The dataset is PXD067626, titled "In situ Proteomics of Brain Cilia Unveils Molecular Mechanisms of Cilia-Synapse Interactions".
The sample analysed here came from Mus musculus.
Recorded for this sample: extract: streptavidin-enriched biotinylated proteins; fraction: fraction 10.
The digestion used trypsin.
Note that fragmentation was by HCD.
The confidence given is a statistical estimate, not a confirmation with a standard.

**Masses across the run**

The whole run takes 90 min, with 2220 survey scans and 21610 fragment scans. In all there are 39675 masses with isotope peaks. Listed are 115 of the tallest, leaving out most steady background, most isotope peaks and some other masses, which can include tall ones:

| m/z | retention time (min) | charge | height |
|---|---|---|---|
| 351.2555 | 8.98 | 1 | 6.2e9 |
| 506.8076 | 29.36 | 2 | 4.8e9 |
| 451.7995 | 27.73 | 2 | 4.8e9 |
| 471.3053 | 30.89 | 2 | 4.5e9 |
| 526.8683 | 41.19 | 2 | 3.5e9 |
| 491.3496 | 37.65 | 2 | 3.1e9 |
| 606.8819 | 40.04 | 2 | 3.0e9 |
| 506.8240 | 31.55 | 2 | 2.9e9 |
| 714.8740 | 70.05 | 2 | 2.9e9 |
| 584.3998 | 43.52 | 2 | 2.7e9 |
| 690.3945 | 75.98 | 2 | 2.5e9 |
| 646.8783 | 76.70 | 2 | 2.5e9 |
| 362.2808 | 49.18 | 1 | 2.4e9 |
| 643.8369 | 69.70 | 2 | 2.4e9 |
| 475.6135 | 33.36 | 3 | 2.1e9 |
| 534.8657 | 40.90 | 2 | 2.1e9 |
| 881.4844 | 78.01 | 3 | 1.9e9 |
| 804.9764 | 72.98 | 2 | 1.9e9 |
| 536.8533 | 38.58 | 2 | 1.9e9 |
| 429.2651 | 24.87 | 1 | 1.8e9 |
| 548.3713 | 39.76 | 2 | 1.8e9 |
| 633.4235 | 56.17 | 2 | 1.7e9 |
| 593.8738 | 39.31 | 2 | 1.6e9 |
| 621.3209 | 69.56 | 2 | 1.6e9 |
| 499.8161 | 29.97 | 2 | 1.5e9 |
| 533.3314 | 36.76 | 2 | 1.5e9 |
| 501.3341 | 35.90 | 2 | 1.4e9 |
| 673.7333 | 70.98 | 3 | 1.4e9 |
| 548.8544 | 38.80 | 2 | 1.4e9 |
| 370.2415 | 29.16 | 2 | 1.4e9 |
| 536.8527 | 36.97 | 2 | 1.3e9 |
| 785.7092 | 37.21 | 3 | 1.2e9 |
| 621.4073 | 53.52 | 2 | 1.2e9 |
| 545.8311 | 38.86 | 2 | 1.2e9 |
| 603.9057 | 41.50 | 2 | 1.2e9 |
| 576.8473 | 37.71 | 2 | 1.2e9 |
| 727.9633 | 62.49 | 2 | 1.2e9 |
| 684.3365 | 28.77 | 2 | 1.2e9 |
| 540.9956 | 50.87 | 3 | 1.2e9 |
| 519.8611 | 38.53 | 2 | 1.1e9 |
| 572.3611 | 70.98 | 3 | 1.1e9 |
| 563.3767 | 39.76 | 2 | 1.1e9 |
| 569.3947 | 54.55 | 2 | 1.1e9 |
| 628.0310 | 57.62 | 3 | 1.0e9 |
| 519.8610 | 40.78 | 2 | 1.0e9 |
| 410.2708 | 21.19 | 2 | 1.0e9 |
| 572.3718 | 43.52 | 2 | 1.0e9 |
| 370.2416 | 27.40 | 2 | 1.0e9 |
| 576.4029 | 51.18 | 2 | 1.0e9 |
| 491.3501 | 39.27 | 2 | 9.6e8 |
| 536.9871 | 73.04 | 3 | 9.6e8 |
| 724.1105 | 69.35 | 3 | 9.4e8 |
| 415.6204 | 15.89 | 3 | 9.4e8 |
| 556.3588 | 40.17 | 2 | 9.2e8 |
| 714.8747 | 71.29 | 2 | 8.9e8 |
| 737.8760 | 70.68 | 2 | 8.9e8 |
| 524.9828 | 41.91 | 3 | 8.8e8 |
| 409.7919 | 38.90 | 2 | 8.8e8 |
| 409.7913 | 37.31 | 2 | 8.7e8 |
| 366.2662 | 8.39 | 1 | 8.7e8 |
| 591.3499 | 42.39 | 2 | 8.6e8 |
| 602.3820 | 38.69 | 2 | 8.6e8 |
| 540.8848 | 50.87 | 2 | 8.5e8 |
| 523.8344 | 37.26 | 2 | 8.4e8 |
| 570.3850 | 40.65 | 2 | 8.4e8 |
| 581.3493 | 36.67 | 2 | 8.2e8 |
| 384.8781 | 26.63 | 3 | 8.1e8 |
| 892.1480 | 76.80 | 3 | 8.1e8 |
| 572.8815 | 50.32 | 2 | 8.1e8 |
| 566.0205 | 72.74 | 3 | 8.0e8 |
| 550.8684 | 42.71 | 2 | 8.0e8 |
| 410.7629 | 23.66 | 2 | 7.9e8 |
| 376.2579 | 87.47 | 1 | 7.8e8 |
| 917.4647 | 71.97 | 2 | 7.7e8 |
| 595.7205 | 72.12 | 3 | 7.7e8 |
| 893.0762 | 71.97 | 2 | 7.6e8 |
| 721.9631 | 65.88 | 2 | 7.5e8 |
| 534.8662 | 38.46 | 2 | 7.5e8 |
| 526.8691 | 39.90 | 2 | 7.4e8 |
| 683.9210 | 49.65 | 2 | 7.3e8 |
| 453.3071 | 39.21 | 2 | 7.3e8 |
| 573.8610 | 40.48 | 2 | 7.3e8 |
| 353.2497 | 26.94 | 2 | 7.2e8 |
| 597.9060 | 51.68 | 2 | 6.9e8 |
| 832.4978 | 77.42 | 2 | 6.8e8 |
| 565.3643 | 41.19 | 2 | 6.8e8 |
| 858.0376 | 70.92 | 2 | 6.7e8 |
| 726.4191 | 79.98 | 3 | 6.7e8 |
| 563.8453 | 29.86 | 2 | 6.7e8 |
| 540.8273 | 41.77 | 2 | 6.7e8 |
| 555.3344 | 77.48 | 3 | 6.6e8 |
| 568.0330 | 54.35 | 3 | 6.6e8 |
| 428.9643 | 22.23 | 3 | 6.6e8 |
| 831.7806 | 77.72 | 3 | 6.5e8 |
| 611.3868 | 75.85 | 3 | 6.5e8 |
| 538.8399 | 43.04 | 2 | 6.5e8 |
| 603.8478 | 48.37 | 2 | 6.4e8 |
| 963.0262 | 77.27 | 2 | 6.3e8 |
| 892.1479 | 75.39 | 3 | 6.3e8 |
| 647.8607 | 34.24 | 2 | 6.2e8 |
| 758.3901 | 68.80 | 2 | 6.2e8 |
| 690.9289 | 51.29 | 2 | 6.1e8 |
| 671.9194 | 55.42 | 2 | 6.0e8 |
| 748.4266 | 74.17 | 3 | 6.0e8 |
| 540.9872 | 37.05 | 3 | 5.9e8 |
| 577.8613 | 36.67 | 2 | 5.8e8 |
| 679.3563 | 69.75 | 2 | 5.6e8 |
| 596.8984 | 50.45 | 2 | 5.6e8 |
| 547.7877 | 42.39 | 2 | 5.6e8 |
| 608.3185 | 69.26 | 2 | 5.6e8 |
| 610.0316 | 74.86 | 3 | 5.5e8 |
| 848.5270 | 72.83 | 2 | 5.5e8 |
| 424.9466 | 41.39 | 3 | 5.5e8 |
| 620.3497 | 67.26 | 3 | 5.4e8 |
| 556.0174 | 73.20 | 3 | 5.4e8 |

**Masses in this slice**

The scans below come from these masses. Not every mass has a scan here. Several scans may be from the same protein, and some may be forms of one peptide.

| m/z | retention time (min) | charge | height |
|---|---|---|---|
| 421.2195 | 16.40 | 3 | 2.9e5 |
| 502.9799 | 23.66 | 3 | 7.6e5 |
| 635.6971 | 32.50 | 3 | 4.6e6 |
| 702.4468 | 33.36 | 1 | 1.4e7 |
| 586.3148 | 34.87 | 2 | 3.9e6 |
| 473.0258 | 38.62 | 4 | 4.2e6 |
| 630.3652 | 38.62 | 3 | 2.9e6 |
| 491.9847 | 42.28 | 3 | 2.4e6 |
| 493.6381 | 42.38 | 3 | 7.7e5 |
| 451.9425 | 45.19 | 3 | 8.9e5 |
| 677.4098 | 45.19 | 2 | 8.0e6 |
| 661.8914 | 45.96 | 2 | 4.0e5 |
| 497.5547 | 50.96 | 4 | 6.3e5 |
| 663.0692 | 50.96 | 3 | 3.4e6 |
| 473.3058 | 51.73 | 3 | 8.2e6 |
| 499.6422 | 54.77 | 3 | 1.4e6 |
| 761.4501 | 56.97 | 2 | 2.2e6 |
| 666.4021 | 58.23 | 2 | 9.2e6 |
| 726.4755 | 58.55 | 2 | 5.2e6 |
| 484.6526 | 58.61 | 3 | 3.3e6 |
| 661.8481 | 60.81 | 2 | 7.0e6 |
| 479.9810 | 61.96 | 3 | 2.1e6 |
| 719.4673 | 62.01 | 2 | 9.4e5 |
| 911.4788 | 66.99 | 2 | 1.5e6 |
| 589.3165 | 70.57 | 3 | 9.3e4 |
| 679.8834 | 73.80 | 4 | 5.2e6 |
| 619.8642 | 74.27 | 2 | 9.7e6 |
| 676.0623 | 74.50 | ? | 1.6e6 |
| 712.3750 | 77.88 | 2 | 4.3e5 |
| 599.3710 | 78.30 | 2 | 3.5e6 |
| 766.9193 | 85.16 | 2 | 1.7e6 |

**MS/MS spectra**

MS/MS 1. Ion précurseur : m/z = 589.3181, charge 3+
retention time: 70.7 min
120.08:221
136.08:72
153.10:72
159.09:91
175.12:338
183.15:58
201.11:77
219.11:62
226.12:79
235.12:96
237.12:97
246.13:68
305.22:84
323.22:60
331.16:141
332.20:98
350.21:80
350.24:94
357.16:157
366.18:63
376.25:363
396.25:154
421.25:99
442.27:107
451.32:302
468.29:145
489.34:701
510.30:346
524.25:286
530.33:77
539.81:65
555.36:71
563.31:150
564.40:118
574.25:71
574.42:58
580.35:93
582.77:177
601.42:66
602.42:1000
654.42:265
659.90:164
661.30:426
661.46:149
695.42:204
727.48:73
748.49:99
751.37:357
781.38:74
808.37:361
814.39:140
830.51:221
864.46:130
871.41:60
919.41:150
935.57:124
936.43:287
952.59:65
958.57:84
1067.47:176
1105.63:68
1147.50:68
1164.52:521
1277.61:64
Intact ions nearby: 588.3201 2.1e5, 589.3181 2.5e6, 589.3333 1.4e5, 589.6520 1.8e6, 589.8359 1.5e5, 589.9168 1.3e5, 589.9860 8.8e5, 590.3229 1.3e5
ID: [TMTpro]-AILPMQFHSFDR, high, 99%
Peaks accounted for: b3 = 602.42, b2 = 489.34, y9 = 1164.52, y5 = 661.30, b1 = 376.25, y6 = 808.37, y1 = 175.12, y7 = 936.43, y4 = 524.25, immonium F = 120.08, b5 = 830.51, y9^2+ = 582.77, y8 = 1067.47, internal PMQ = 357.16, y7-NH3 = 919.41, y5^2+ = 331.16, b6 = 958.57, tag ion = 305.22, y9-NH3^2+ = 574.25, y9-NH3 = 1147.50, b7 = 1105.63, y10 = 1277.61, y3^2+ = 219.11, a3 = 574.42

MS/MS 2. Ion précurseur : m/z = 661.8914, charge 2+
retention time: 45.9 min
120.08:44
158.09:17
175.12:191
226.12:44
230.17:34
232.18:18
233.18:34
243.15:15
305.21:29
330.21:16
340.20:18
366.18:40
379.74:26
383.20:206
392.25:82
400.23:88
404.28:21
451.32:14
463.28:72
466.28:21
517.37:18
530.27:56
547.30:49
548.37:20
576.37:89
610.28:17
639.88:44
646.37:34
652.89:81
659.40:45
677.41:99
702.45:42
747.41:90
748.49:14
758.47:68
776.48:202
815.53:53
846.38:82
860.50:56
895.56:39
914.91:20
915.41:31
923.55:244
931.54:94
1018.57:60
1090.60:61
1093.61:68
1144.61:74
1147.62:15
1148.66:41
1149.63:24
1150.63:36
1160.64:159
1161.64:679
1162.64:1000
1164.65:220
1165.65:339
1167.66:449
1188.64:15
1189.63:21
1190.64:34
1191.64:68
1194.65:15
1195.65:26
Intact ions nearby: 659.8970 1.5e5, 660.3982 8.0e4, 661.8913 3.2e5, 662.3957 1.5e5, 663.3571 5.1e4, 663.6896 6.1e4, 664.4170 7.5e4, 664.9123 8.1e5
ID: [TMTpro]-SAITVFPQR, high, 99%
Peaks accounted for: b6 = 923.55, y3-NH3 = 383.20, b5 = 776.48, y1 = 175.12, b4 = 677.41, y8 = 931.54, y6 = 747.41, b3 = 576.37, y3 = 400.23, b1 = 392.25, p-H2O^2+ = 652.89, b2 = 463.28, b5-H2O = 758.47, y4-NH3 = 530.27, y7 = 860.50, y4 = 547.30, b4-H2O = 659.40, immonium F = 120.08, b8 = 1148.66, a6 = 895.56, y5 = 646.37, tag ion = 305.21, a3 = 548.37, y1-NH3 = 158.09, a5 = 748.49

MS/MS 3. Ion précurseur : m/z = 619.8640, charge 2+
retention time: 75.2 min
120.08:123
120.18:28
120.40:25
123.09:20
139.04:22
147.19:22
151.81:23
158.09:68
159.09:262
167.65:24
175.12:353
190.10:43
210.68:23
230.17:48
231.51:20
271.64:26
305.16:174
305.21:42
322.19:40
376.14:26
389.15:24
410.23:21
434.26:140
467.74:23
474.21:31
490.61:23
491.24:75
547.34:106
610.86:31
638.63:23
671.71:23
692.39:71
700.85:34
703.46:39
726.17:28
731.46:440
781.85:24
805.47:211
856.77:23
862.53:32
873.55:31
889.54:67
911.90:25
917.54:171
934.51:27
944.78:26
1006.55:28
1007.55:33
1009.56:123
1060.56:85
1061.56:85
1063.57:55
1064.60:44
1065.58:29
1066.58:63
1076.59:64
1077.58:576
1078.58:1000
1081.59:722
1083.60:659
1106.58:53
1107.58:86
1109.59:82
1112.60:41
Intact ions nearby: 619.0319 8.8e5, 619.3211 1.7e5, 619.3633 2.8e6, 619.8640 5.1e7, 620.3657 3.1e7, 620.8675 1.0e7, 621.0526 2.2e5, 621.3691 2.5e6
ID: [TMTpro]-EIALWFR, low, 55%; else another sequence or form, low, 45%
Peaks accounted for: b4 = 731.46, y1 = 175.12, immonium W = 159.09, y6 = 805.47, y2-NH3 = 305.16, b5 = 917.54, b1 = 434.26, immonium F = 120.08, b2 = 547.34, y3-NH3 = 491.24, y5 = 692.39, y1-NH3 = 158.09, a5 = 889.54, b6 = 1064.60, tag ion = 305.21, y2 = 322.19, a4 = 703.46, p-H2O^2+ = 610.86

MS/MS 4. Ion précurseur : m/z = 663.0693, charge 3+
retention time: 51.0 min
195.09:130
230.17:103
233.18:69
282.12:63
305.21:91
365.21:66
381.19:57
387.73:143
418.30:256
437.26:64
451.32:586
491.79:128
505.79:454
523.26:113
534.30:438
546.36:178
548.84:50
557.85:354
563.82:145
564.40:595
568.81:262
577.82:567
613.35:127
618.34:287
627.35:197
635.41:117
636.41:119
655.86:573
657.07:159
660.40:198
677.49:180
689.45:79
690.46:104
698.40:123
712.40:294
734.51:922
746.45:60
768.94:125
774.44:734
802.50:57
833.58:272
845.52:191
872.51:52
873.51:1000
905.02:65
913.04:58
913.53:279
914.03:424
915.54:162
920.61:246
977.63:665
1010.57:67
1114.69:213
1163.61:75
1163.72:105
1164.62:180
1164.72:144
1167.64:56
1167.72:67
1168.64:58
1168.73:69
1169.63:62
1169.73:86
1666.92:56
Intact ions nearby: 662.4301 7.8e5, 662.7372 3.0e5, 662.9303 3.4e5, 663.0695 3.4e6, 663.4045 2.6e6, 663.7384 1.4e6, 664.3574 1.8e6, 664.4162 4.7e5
ID: [TMTpro]-LQNNVHGSVGIIK[TMTpro], high, 99%
Peaks accounted for: b5 = 873.51, y4 = 734.51, b4 = 774.44, y7 = 977.63, y2 = 564.40, y1 = 451.32, b10^2+ = 655.86, b8^2+ = 577.82, b6^2+ = 505.79, b7^2+ = 534.30, y8^2+ = 557.85, b11^2+ = 712.40, b9-H2O^2+ = 618.34, y5 = 833.58, b8-H2O^2+ = 568.81, b1 = 418.30, y6 = 920.61, y8 = 1114.69, b3 = 660.40, b9^2+ = 627.35, a5 = 845.52, y3 = 677.49, b2 = 546.36, p-H2O^3+ = 657.07, internal HG = 195.09, b12^2+ = 768.94, tag ion = 305.21, b6 = 1010.57, internal HGS = 282.12, a4 = 746.45, internal VHGS = 381.19, y8-H2O^2+ = 548.84

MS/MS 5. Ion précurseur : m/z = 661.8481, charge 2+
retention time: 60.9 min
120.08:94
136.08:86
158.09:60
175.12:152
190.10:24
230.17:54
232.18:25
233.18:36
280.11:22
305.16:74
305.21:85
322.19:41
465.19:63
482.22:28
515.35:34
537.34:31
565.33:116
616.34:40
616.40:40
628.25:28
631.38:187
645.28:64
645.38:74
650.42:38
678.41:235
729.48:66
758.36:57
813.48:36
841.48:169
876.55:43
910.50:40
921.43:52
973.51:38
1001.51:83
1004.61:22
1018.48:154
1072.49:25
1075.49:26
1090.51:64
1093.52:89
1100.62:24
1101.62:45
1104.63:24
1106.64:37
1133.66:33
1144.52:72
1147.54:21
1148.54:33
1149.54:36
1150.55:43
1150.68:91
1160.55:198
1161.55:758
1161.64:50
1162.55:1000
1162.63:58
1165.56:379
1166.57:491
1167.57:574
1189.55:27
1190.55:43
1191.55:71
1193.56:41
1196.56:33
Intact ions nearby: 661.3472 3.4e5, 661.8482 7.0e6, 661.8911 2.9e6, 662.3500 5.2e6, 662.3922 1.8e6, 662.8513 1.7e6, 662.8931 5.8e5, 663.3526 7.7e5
ID: [TMTpro]-PYLYC[Carbamidomethyl]FR, high, 99%
Peaks accounted for: b3 = 678.41, b4 = 841.48, y1 = 175.12, b2 = 565.33, immonium F = 120.08, immonium Y = 136.08, tag ion = 305.21, b5 = 1001.51, y2-NH3 = 305.16, y4 = 645.28, y3-NH3 = 465.19, y1-NH3 = 158.09, y5 = 758.36, y6 = 921.43, y2 = 322.19, a3 = 650.42, a5 = 973.51, a4 = 813.48, a2 = 537.34, y4-NH3 = 628.25, y3 = 482.22

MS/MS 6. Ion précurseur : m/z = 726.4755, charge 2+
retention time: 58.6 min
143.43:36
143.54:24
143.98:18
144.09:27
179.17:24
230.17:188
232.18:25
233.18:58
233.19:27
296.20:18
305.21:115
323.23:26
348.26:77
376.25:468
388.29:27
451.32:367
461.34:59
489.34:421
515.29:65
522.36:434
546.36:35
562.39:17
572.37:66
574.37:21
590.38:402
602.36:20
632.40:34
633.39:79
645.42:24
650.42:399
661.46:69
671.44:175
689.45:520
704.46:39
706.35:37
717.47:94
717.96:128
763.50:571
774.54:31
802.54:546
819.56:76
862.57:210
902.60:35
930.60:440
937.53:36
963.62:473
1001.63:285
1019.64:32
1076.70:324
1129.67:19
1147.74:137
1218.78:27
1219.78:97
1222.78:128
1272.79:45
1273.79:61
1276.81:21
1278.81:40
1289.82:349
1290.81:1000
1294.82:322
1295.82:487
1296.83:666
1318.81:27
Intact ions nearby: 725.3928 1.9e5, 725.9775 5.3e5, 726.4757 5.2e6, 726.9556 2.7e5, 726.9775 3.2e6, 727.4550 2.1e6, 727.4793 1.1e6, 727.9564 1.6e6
ID: [TMTpro]-AITVLQAK[TMTpro], high, 99%
Peaks accounted for: y4 = 763.50, b5 = 802.54, b4 = 689.45, y6 = 963.62, b1 = 376.25, b6 = 930.60, y2 = 522.36, b2 = 489.34, b3 = 590.38, y3 = 650.42, y1 = 451.32, y7 = 1076.70, b7 = 1001.63, y5 = 862.57, b4-H2O = 671.44, p-NH3^2+ = 717.96, tag ion = 305.21, p-H2O^2+ = 717.47, y3-NH3 = 633.39, a1 = 348.26, a4 = 661.46, b3-H2O = 572.37, a2 = 461.34, a6 = 902.60, y3-H2O = 632.40, a5 = 774.54, a3 = 562.39

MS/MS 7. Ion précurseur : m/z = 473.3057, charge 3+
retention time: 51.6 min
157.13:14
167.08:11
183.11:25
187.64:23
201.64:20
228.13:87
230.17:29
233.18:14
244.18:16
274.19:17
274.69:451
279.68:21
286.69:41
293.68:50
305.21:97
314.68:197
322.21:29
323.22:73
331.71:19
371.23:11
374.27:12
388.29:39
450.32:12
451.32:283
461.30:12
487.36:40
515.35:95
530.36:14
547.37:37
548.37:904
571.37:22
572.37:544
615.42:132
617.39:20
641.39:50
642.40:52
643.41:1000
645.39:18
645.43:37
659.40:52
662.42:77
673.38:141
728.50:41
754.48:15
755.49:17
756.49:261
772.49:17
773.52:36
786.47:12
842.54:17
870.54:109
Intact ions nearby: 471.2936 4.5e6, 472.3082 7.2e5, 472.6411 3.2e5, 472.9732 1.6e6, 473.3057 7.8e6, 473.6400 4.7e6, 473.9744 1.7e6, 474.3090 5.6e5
ID: [TMTpro]-PIGALNPK[TMTpro], high, 99%
Peaks accounted for: b4 = 643.41, y2 = 548.37, b3 = 572.37, y2^2+ = 274.69, y1 = 451.32, b5 = 756.49, a4 = 615.42, b6 = 870.54, tag ion = 305.21, b2 = 515.35, internal LN = 228.13, y3 = 662.42, a5 = 728.50, a2 = 487.36, y3^2+ = 331.71, y3-NH3 = 645.39, a6 = 842.54, y2-H2O = 530.36, a1 = 374.27

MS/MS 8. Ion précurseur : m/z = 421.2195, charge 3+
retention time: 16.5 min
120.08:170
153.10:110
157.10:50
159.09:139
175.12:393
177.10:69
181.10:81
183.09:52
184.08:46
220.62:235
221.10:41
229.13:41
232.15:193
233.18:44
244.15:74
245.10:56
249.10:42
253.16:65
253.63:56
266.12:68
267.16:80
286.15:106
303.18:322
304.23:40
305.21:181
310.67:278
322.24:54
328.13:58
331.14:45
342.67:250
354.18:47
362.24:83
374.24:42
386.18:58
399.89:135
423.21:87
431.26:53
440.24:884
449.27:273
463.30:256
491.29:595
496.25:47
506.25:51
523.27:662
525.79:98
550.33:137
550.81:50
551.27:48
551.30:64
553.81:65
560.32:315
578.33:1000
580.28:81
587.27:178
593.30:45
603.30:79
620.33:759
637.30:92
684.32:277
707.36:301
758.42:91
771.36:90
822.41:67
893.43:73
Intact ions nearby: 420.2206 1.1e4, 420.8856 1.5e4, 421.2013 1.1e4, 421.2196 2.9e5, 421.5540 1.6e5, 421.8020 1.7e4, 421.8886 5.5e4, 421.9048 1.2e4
ID: [TMTpro]-WSPM[Oxidation]HQR, high, 99%
Peaks accounted for: b2 = 578.33, y3 = 440.24, y5-CH4SO = 620.33, y4-CH4SO = 523.27, b1 = 491.29, y1 = 175.12, y2 = 303.18, b2-H2O = 560.32, y6-CH4SO = 707.36, y5-CH4SO^2+ = 310.67, y5 = 684.32, a1 = 463.30, y5^2+ = 342.67, y3^2+ = 220.62, tag ion = 305.21, y4 = 587.27, immonium W = 159.09, a2 = 550.33, p-CH4SO^3+ = 399.89, y2-NH3 = 286.15, b4-CH4SO = 758.42, y6 = 771.36, y3-NH3 = 423.21, internal HQ = 266.12, b4 = 822.41, y6^2+ = 386.18, internal PM[Oxidation] = 245.10, y6-CH4SO^2+ = 354.18

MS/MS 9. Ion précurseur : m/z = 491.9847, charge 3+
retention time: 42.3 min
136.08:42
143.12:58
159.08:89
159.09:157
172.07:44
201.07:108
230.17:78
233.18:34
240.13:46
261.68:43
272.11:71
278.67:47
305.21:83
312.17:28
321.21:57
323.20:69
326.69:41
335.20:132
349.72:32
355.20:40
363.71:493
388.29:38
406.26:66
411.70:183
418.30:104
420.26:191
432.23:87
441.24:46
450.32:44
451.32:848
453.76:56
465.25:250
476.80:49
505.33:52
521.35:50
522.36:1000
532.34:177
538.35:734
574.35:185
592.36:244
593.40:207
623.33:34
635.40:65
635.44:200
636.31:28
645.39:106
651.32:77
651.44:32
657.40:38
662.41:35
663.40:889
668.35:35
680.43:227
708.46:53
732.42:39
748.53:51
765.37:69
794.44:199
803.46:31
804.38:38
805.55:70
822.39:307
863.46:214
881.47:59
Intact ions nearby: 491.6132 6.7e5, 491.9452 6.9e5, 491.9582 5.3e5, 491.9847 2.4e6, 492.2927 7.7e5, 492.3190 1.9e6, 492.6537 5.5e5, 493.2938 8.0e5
ID: [TMTpro]-LNHGLLAK[TMTpro], high, 99%
Peaks accounted for: y2 = 522.36, y1 = 451.32, b4^2+ = 363.71, y3 = 635.44, b5^2+ = 420.26, b2 = 532.34, b3^2+ = 335.20, b1 = 418.30, tag ion = 305.21, y5 = 805.55, y2-NH3 = 505.33, y4 = 748.53, b6^2+ = 476.80, y2^2+ = 261.68, b3-NH3^2+ = 326.69, b4-NH3^2+ = 355.20

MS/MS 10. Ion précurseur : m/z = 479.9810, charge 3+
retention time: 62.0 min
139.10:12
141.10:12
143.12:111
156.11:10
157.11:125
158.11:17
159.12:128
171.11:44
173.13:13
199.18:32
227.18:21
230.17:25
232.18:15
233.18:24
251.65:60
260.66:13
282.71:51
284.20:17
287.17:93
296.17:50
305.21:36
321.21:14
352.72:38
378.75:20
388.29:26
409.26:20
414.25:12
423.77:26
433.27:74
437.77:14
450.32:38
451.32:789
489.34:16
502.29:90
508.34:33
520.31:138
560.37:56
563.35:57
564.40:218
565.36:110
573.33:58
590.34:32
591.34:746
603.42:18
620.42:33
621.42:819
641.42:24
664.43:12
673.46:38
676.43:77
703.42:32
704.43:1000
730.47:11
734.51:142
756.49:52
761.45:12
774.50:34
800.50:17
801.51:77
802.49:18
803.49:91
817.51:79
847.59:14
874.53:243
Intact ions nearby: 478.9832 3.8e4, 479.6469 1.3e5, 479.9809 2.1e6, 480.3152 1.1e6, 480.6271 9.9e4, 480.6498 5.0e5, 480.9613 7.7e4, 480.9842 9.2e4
ID: [TMTpro]-QSALLGLK[TMTpro], high, 99%
Peaks accounted for: b4 = 704.43, y3 = 621.42, y1 = 451.32, b3 = 591.34, b6 = 874.53, y2 = 564.40, y4 = 734.51, b2 = 520.31, internal LG-CO = 143.12, b2-H2O = 502.29, b5 = 817.51, a4 = 676.43, b1 = 433.27, b3-H2O = 573.33, a3 = 563.35, y2^2+ = 282.71, internal LG = 171.11, tag ion = 305.21, internal LL-CO = 199.18, internal LL = 227.18, y3-H2O = 603.42, internal LLG = 284.20, y5 = 847.59

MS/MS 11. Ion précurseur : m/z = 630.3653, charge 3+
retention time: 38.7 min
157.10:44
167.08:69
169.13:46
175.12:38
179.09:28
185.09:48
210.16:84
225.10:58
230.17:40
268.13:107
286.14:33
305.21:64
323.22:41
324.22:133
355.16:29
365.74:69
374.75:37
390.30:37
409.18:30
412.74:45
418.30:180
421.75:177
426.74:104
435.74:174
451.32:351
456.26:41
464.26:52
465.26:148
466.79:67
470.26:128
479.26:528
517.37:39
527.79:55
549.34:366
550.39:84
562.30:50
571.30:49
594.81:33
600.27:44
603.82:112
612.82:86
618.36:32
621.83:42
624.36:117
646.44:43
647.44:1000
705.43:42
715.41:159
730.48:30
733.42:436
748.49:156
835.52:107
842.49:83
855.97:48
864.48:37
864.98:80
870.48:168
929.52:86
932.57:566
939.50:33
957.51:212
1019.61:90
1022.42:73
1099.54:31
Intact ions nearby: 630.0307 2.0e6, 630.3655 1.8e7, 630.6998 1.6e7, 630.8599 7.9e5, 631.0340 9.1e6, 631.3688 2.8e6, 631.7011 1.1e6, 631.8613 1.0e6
ID: [TMTpro]-LMPSHSPSTPVK[TMTpro], high, 99%
Peaks accounted for: y3 = 647.44, y6 = 932.57, b6^2+ = 479.26, b4 = 733.42, b2 = 549.34, y1 = 451.32, b6 = 957.51, b1 = 418.30, b5^2+ = 435.74, b5 = 870.48, b4-H2O = 715.41, y4 = 748.49, y3^2+ = 324.22, b6-H2O^2+ = 470.26, p-H2O^3+ = 624.36, internal PST-H2O = 268.13, y5 = 835.52, b5-H2O^2+ = 426.74, y7 = 1019.61, a6 = 929.52, b9-H2O^2+ = 612.82, y2 = 550.39, a5 = 842.49, y4-H2O^2+ = 365.74, internal PS-H2O = 167.08, y6^2+ = 466.79, tag ion = 305.21, internal SH = 225.10, b7^2+ = 527.79, b8-H2O^2+ = 562.30, b8^2+ = 571.30, internal PS = 185.09, internal PS-CO = 157.10, b9^2+ = 621.83, a4 = 705.43, y4^2+ = 374.75, a1 = 390.30, internal PST = 286.14, b6-H2O = 939.50, internal PSHS = 409.18, y4-H2O = 730.48

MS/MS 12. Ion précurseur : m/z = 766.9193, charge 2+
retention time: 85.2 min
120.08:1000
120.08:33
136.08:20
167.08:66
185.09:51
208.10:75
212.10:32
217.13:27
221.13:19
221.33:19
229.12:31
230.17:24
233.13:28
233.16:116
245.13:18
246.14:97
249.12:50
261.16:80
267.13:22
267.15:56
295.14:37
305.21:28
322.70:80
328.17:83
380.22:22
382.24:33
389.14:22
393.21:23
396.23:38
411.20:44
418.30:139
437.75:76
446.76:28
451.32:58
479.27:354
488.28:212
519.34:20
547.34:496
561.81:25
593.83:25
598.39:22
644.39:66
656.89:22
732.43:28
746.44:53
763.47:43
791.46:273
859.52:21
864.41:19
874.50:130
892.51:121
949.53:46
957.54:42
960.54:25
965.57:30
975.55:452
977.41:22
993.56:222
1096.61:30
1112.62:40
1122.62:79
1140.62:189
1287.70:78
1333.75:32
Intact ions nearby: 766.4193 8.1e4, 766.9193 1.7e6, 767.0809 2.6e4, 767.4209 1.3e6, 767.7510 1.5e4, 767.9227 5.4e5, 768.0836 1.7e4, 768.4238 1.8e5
ID: [TMTpro]-IEPFTTFFLN, high, 99%
Peaks accounted for: immonium F = 120.08, b2 = 547.34, b6-H2O = 975.55, b4 = 791.46, b6 = 993.56, b7 = 1140.62, b1 = 418.30, b5-H2O = 874.50, b5 = 892.51, internal FL-CO = 233.16, y2 = 246.14, internal FL = 261.16, b7-H2O = 1122.62, b8 = 1287.70, b3 = 644.39, internal FF-CO = 267.15, internal FT = 249.12, a4 = 763.47, a7 = 1112.62, internal FF = 295.14, y2-NH3 = 229.12, a6 = 965.57, tag ion = 305.21, internal PF-CO = 217.13, y3 = 393.21, a2 = 519.34, internal FT-CO = 221.13, internal PF = 245.13

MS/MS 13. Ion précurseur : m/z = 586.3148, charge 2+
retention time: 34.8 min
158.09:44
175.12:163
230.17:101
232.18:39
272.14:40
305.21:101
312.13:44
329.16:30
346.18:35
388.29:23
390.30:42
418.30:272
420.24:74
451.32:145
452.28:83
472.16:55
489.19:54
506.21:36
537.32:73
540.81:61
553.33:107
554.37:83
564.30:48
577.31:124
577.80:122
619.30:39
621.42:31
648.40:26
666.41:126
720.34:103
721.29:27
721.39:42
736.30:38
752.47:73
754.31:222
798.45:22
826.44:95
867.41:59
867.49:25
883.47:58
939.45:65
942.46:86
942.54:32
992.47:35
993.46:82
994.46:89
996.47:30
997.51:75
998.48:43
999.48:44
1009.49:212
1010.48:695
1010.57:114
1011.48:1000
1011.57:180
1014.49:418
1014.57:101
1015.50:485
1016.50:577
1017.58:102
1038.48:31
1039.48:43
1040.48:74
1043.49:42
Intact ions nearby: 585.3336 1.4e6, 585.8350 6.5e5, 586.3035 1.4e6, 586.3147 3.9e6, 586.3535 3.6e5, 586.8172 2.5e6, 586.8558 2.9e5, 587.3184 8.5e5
ID: [TMTpro]-FTIC[Carbamidomethyl]GNR, high, 99%
Peaks accounted for: y1 = 175.12, b3 = 666.41, p-H2O^2+ = 577.31, p-NH3^2+ = 577.80, b2 = 553.33, y6 = 720.34, tag ion = 305.21, b4 = 826.44, b1 = 452.28, b6 = 997.51, b5 = 883.47, y4-NH3 = 489.19, y1-NH3 = 158.09, y2-NH3 = 272.14, y5 = 619.30, y4 = 506.21, y3 = 346.18, y3-NH3 = 329.16, b3-H2O = 648.40, a4 = 798.45

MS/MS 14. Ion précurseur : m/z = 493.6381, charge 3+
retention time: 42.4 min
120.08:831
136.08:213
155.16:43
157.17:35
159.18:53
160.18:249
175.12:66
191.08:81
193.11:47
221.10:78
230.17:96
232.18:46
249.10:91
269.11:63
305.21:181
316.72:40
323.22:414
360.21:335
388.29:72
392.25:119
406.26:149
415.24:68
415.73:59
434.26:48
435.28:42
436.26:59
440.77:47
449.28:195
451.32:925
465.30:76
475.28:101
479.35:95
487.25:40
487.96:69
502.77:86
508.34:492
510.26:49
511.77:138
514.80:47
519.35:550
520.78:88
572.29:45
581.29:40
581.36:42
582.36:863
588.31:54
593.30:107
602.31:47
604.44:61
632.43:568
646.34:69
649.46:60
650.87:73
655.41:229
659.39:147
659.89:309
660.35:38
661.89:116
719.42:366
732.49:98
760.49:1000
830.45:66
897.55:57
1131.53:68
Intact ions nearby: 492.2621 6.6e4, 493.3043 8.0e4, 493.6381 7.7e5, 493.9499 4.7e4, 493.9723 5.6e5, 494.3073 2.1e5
ID: [TMTpro]-TLLQHMK[TMTpro], high, 99%
Peaks accounted for: b4 = 760.49, y1 = 451.32, y2 = 582.36, b3 = 632.43, b2 = 519.35, y3 = 719.42, y3^2+ = 360.21, b5^2+ = 449.28, tag ion = 305.21, b1 = 406.26, a4 = 732.49, p-NH3^3+ = 487.96, y4-NH3 = 830.45, internal HM = 269.11, a3 = 604.44, y4-NH3^2+ = 415.73, b5 = 897.55, b6^2+ = 514.80, b5-NH3^2+ = 440.77

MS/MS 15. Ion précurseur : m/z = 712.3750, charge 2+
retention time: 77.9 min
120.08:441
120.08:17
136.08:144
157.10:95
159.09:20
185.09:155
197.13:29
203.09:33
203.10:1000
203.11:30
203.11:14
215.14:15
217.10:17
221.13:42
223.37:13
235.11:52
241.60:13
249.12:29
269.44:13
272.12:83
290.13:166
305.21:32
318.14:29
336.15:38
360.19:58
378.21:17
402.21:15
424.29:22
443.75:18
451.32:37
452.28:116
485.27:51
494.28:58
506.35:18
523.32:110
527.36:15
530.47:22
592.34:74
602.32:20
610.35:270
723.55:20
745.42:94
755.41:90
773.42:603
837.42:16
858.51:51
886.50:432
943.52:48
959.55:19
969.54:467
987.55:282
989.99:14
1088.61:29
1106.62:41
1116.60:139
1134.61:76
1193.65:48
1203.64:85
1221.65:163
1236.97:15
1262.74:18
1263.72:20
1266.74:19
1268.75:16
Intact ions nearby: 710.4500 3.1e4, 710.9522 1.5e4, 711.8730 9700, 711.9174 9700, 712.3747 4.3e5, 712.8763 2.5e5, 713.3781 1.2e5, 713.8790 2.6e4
ID: [TMTpro]-FASYLTFSPS, high, 99%
Peaks accounted for: y2 = 203.10, b4 = 773.42, b6-H2O = 969.54, immonium F = 120.08, b5 = 886.50, b6 = 987.55, b3 = 610.35, y3 = 290.13, b8 = 1221.65, y2-H2O = 185.09, immonium Y = 136.08, b7-H2O = 1116.60, b1 = 452.28, b2 = 523.32, a4 = 745.42, b4-H2O = 755.41, b8-H2O = 1203.64, y3-H2O = 272.12, b7 = 1134.61, b3-H2O = 592.34, internal FS = 235.11, a5 = 858.51, a8 = 1193.65, internal TF-CO = 221.13, a7 = 1106.62, internal TFS = 336.15, tag ion = 305.21, internal LT-H2O = 197.13, internal TFS-H2O = 318.14, internal TF = 249.12, a1 = 424.29, a6 = 959.55, internal FS-H2O = 217.10, internal LT = 215.14

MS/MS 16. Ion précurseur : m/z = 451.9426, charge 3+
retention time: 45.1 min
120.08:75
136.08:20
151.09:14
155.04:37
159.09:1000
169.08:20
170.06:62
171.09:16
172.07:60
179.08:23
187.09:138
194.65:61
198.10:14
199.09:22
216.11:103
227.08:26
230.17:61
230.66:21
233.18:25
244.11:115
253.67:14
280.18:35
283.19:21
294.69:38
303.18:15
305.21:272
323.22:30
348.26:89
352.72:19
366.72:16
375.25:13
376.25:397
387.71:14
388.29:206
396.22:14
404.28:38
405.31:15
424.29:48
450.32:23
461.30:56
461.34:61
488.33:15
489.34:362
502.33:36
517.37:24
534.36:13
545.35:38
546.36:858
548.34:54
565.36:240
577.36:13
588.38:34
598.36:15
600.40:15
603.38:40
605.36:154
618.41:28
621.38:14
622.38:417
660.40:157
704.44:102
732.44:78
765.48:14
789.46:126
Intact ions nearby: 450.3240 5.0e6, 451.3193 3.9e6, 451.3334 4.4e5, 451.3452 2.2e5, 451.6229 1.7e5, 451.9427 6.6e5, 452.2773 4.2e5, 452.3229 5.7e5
ID: [TMTpro]-AIGWGNK[TMTpro], fairly high, 95%
Peaks accounted for: immonium W = 159.09, b3 = 546.36, y3 = 622.38, b1 = 376.25, b2 = 489.34, tag ion = 305.21, y2 = 565.36, y3-NH3 = 605.36, b5 = 789.46, internal GW = 244.11, internal GW-CO = 216.11, a4 = 704.44, a1 = 348.26, b4 = 732.44, a2 = 461.34, internal GN = 172.07, y2-NH3 = 548.34, y2^2+ = 283.19, y3-NH3^2+ = 303.18, y4-NH3^2+ = 396.22

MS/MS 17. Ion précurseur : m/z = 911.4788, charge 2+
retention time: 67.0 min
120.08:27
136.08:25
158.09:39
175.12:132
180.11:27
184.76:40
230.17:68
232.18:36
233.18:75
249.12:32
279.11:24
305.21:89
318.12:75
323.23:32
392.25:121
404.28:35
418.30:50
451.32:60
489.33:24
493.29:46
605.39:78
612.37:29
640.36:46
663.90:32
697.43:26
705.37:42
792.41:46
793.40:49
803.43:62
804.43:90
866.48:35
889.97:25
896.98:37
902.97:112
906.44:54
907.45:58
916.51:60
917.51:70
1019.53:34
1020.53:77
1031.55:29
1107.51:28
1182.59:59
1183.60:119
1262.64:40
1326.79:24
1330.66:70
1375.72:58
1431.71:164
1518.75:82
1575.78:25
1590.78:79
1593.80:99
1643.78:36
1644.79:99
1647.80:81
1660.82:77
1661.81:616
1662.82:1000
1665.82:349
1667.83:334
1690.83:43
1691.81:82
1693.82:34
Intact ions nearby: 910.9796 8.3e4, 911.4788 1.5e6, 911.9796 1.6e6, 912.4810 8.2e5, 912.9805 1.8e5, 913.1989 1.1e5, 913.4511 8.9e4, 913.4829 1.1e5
ID: [TMTpro]-STFYLNSSGLIC[Carbamidomethyl]R, high, 99%
Peaks accounted for: y1 = 175.12, b1 = 392.25, tag ion = 305.21, y2-NH3 = 318.12, b4 = 803.43, b5 = 916.51, y10 = 1182.59, y8 M+1 = 907.45, y8 = 906.44, b2 = 493.29, y7 = 792.41, b3 = 640.36, y6 = 705.37, y1-NH3 = 158.09, y9 = 1019.53, a3 = 612.37, immonium F = 120.08, immonium Y = 136.08

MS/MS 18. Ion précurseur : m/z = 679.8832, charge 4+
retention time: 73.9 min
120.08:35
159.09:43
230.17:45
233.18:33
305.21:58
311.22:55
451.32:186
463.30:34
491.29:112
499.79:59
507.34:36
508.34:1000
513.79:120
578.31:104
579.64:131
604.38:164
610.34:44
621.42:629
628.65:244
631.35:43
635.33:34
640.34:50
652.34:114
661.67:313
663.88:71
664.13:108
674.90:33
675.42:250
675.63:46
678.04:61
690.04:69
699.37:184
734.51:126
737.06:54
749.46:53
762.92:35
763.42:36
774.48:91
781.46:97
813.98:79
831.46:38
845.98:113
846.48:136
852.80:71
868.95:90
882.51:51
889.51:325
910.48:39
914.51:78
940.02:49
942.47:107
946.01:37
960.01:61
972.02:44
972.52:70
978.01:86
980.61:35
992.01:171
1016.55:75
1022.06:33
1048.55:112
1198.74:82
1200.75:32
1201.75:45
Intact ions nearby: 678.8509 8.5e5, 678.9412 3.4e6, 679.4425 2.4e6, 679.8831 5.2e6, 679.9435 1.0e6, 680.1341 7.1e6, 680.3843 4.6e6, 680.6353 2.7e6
ID: [TMTpro]-WLAVDHENVRPDM[Oxidation]VLLGK[TMTpro], high, 99%
Peaks accounted for: y2 = 508.34, y3 = 621.42, b5 = 889.51, b14^3+ = 661.67, b3 = 675.42, b13^3+ = 628.65, y1 = 451.32, b15^3+ = 699.37, b14^2+ = 992.01, b2 = 604.38, y12^2+ M+1 = 846.48, b12^3+ = 579.64, y4 = 734.51, b6^2+ = 513.79, y12^2+ = 845.98, b1 = 491.29, b15^2+ = 1048.55, p-CH4SO^4+ M+1 = 664.13, b13^2+ = 942.47, b7^2+ = 578.31, y11^2+ = 781.46, b4 = 774.48, b12^2+ = 868.95, y12-CH4SO^2+ = 813.98, y13^2+ = 914.51, p-CH4SO^4+ = 663.88, y14^2+ M+1 = 972.52, tag ion = 305.21, y3^2+ = 311.22, b16^3+ = 737.06, y11-CH4SO^2+ = 749.46, y13-CH4SO^2+ = 882.51, y14-CH4SO^2+ = 940.02, p-NH3^4+ = 675.63, y14^2+ = 972.02, immonium W = 159.09, b10^2+ M+1 = 763.42, b10^2+ = 762.92, y6 = 980.61, a1 = 463.30, b8^2+ = 635.33, y9^2+ = 674.90

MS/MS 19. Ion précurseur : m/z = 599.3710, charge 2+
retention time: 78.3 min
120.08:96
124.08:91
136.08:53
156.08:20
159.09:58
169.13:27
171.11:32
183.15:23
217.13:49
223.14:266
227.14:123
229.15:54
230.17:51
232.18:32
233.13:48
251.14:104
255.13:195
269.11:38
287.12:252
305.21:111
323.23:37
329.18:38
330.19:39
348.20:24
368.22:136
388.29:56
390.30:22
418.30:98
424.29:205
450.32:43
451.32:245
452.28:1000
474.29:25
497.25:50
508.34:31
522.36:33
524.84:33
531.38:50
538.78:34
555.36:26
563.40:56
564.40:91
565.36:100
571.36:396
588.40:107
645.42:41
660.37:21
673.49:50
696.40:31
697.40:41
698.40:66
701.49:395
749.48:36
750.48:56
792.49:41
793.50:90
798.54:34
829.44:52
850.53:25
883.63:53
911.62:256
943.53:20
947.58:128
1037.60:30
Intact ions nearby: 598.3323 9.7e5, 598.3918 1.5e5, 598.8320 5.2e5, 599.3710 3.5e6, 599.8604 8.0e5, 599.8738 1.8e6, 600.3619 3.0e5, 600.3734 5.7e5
ID: [TMTpro]-LIGLPIHM, high, 99%
Peaks accounted for: b4 = 701.49, b6 = 911.62, y2 = 287.12, tag ion = 305.21, b3 = 588.40, b1 = 418.30, a6 = 883.63, a4 = 673.49, y4 = 497.25, b2 = 531.38, y2-H2O = 269.11, b5 = 798.54, b7^2+ = 524.84, internal PIH = 348.20, a1 = 390.30

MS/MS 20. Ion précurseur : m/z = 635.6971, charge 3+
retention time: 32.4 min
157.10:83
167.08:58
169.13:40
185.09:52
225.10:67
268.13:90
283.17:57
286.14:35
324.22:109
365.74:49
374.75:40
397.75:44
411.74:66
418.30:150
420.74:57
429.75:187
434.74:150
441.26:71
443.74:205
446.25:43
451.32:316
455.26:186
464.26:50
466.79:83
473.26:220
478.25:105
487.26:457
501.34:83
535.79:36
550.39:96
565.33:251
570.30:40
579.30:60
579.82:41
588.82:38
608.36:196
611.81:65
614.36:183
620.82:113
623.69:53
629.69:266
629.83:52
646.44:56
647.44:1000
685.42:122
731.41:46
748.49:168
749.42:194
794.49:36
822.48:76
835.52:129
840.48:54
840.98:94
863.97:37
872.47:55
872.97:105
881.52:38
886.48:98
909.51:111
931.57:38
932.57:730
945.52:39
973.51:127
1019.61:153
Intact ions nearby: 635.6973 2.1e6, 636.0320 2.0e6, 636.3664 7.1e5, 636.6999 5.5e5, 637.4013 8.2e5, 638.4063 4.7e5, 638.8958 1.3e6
Compared with scan 11, this peptide measures about 16.00 Da heavier. Recurring here: scan 11's y3, y3^2+, y4, y4^2+, y5, y6, y6^2+ and y7. Moved by the same mass, divided by the ion's charge: scan 11's b2 to 565.33, b4 to 749.42, b5 to 886.48, b5^2+ to 443.74, b6 to 973.51.
ID: [TMTpro]-LM[Oxidation]PSHSPSTPVK[TMTpro], high, 99%
Peaks accounted for: y3 = 647.44, y6 = 932.57, b6^2+ = 487.26, y1 = 451.32, p-H2O^3+ = 629.69, b2 = 565.33, b5^2+ = 443.74, b4 = 749.42, p-CH4SO^3+ = 614.36, y4 = 748.49, y7 = 1019.61, b1 = 418.30, b5-H2O^2+ = 434.74, y5 = 835.52, b6 = 973.51, b4-CH4SO = 685.42, b9-H2O^2+ = 620.82, b6-CH4SO = 909.51, y3^2+ = 324.22, b6-H2O^2+ = 478.25, b5 = 886.48, y2 = 550.39, internal PST-H2O = 268.13, internal PS-CO = 157.10, y6^2+ = 466.79, b2-CH4SO = 501.34, b5-CH4SO = 822.48, internal SH = 225.10, b8^2+ = 579.30, internal PS-H2O = 167.08, internal PS = 185.09, b9^2+ = 629.83, y4-H2O^2+ = 365.74, b4-H2O = 731.41, y4^2+ = 374.75, b8-H2O^2+ = 570.30, a6 = 945.52, b7^2+ = 535.79, internal PST = 286.14

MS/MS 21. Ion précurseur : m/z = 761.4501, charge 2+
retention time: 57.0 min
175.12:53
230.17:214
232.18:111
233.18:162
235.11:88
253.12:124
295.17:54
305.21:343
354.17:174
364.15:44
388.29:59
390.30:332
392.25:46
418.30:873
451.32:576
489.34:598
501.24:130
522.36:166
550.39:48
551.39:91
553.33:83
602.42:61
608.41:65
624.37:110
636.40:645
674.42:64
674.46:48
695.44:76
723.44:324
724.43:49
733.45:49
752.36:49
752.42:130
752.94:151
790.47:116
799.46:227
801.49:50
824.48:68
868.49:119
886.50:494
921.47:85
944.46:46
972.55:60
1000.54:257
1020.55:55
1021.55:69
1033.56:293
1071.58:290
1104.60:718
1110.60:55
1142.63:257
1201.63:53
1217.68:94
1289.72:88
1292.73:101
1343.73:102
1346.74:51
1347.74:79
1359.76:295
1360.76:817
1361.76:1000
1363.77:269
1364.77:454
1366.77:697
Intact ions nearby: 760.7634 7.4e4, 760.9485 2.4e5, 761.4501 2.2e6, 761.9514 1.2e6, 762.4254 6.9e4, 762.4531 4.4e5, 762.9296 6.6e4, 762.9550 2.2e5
ID: [TMTpro]-IAFSYNAK[TMTpro], high, 99%
Peaks accounted for: b1 = 418.30, y7 = 1104.60, b3 = 636.40, b2 = 489.34, y1 = 451.32, b5 = 886.50, tag ion = 305.21, a1 = 390.30, b4 = 723.44, y6 = 1033.56, b7 = 1071.58, b6 = 1000.54, y4 = 799.46, y2 = 522.36, p-NH3^2+ = 752.94, b5-H2O = 868.49, a4 = 695.44, a3 = 608.41, a6 = 972.55

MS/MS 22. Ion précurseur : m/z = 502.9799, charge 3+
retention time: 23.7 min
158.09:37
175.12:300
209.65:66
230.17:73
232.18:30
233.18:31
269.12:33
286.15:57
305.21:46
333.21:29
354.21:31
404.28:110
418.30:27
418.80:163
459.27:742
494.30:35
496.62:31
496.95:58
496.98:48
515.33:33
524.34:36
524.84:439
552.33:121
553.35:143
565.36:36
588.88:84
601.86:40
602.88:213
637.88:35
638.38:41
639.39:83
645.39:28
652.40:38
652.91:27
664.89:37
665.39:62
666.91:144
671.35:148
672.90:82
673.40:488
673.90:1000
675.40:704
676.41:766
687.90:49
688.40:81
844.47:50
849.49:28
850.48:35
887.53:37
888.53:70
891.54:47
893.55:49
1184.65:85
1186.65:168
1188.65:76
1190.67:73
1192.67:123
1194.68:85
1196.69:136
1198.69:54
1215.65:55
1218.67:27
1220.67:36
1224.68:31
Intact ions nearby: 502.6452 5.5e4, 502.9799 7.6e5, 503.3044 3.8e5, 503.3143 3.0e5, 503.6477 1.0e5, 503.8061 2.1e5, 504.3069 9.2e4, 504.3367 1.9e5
ID: [TMTpro]-VK[TMTpro]PDGVQR, high, 99%
Peaks accounted for: y4 = 459.27, b4^2+ = 524.84, y1 = 175.12, b6^2+ = 602.88, b2^2+ = 418.80, y6 = 671.35, b7^2+ = 666.91, b5^2+ = 553.35, y7^2+ = 552.33, b1 = 404.28, y2-NH3 = 286.15, p-H2O^3+ = 496.98, tag ion = 305.21, y1-NH3 = 158.09, internal K[TMTpro]PD = 645.39

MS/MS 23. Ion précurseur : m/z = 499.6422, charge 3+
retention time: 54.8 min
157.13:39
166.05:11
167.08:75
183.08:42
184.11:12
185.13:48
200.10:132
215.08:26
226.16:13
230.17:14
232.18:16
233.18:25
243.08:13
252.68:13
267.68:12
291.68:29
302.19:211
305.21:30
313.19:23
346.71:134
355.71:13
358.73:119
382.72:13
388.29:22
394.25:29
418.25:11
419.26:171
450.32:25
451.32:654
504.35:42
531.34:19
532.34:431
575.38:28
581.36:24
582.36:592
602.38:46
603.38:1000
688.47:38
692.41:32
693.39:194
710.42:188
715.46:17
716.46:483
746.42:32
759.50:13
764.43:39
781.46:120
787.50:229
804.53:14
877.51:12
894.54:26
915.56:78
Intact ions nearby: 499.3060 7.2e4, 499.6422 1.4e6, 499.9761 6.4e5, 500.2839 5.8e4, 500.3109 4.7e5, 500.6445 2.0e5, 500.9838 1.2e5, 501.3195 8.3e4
ID: [TMTpro]-LNLAAQMK[TMTpro], medium, 70%; else [TMTpro]-LNALAMQK[TMTpro], very low, 5%; else another sequence or form, very low, 25%
Peaks accounted for under the best match: y1 = 451.32, y2 = 582.36, b4 = 716.46, b2 = 532.34, b5 = 787.50, y3-NH3 = 693.39, y3 = 710.42, internal AQ = 200.10, y4 = 781.46, b6 = 915.56, internal LA = 185.13, a2 = 504.35, internal LA-CO = 157.13, y4-NH3 = 764.43, a4 = 688.47, y3-H2O = 692.41, tag ion = 305.21, y2^2+ = 291.68, y1^2+ = 226.16, y4-NH3^2+ = 382.72, a5 = 759.50, y3^2+ = 355.71

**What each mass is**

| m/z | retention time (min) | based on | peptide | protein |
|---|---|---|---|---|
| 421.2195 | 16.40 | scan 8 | [TMTpro]-WSPM[Oxidation]HQR | Nbea |
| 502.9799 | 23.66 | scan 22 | [TMTpro]-VK[TMTpro]PDGVQR | Nme3 (or a close relative) |
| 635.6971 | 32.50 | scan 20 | [TMTpro]-LM[Oxidation]PSHSPSTPVK[TMTpro] | Uncharacterized protein (Q3UM69) |
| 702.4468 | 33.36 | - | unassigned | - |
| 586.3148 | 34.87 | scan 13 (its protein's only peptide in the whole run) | [TMTpro]-FTIC[Carbamidomethyl]GNR | Tapt1 (or a close relative) (rests on one peptide) |
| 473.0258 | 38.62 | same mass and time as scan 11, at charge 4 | [TMTpro]-LMPSHSPSTPVK[TMTpro] | Uncharacterized protein (Q3UM69) |
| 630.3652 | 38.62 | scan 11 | [TMTpro]-LMPSHSPSTPVK[TMTpro] | Uncharacterized protein (Q3UM69) |
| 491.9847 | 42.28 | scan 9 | [TMTpro]-LNHGLLAK[TMTpro] | Nbea |
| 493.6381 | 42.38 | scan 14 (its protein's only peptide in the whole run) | [TMTpro]-TLLQHMK[TMTpro] | Fbxl18 (rests on one peptide) |
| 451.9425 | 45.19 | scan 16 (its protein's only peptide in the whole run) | [TMTpro]-AIGWGNK[TMTpro] | Mtx2 (rests on one peptide) |
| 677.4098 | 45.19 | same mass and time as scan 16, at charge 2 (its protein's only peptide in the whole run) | [TMTpro]-AIGWGNK[TMTpro] | Mtx2 (rests on one peptide) |
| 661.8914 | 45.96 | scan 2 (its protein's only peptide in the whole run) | [TMTpro]-SAITVFPQR | Nos2 (or a close relative) (rests on one peptide) |
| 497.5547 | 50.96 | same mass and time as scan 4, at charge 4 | [TMTpro]-LQNNVHGSVGIIK[TMTpro] | Nbea |
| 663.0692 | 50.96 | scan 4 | [TMTpro]-LQNNVHGSVGIIK[TMTpro] | Nbea |
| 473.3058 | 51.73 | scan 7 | [TMTpro]-PIGALNPK[TMTpro] | Nbea (or a close relative) |
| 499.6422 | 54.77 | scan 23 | [TMTpro]-LNLAAQMK[TMTpro] (uncertain) | - |
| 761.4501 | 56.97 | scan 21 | [TMTpro]-IAFSYNAK[TMTpro] | Nbea |
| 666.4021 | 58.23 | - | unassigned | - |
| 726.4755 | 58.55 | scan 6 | [TMTpro]-AITVLQAK[TMTpro] | Elfn2 |
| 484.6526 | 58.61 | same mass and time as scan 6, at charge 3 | [TMTpro]-AITVLQAK[TMTpro] | Elfn2 |
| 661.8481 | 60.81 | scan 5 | [TMTpro]-PYLYC[Carbamidomethyl]FR | Nbea (or a close relative) |
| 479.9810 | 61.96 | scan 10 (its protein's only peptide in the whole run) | [TMTpro]-QSALLGLK[TMTpro] | Tex10 (rests on one peptide) |
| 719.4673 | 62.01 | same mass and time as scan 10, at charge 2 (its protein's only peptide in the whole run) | [TMTpro]-QSALLGLK[TMTpro] | Tex10 (rests on one peptide) |
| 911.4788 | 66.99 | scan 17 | [TMTpro]-STFYLNSSGLIC[Carbamidomethyl]R | Uncharacterized protein (Q3UM69) |
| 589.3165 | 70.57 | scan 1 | [TMTpro]-AILPMQFHSFDR | Nbea |
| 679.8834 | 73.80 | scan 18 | [TMTpro]-WLAVDHENVRPDM[Oxidation]VLLGK[TMTpro] | Oat |
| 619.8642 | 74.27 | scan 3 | [TMTpro]-EIALWFR (uncertain) | Nme3, if the peptide is right |
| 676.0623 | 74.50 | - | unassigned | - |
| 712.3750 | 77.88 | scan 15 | [TMTpro]-FASYLTFSPS | Aldh18a1 |
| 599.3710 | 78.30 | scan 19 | [TMTpro]-LIGLPIHM | Uncharacterized protein (Q3UM69) |
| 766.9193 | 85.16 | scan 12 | [TMTpro]-IEPFTTFFLN | Nbea |

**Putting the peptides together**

- Scans 1, 4, 5, 7, 8, 9, 12 and 21: 8 peptides of Neurobeachin (Nbea, Q9EPN1). These scans cover residues 268-274, 433-440, 1097-1109, 1326-1332, 1612-1619, 1768-1779, 2336-2343 and 2382-2391 of its 2936 residues. 2 of the peptides could also come from a close relative.
- Scans 11, 17, 19 and 20: 3 peptides of Uncharacterized protein (2310061I04Rik, Q3UM69). These scans cover residues 256-263, 284-296 and 302-313 of its 338 residues.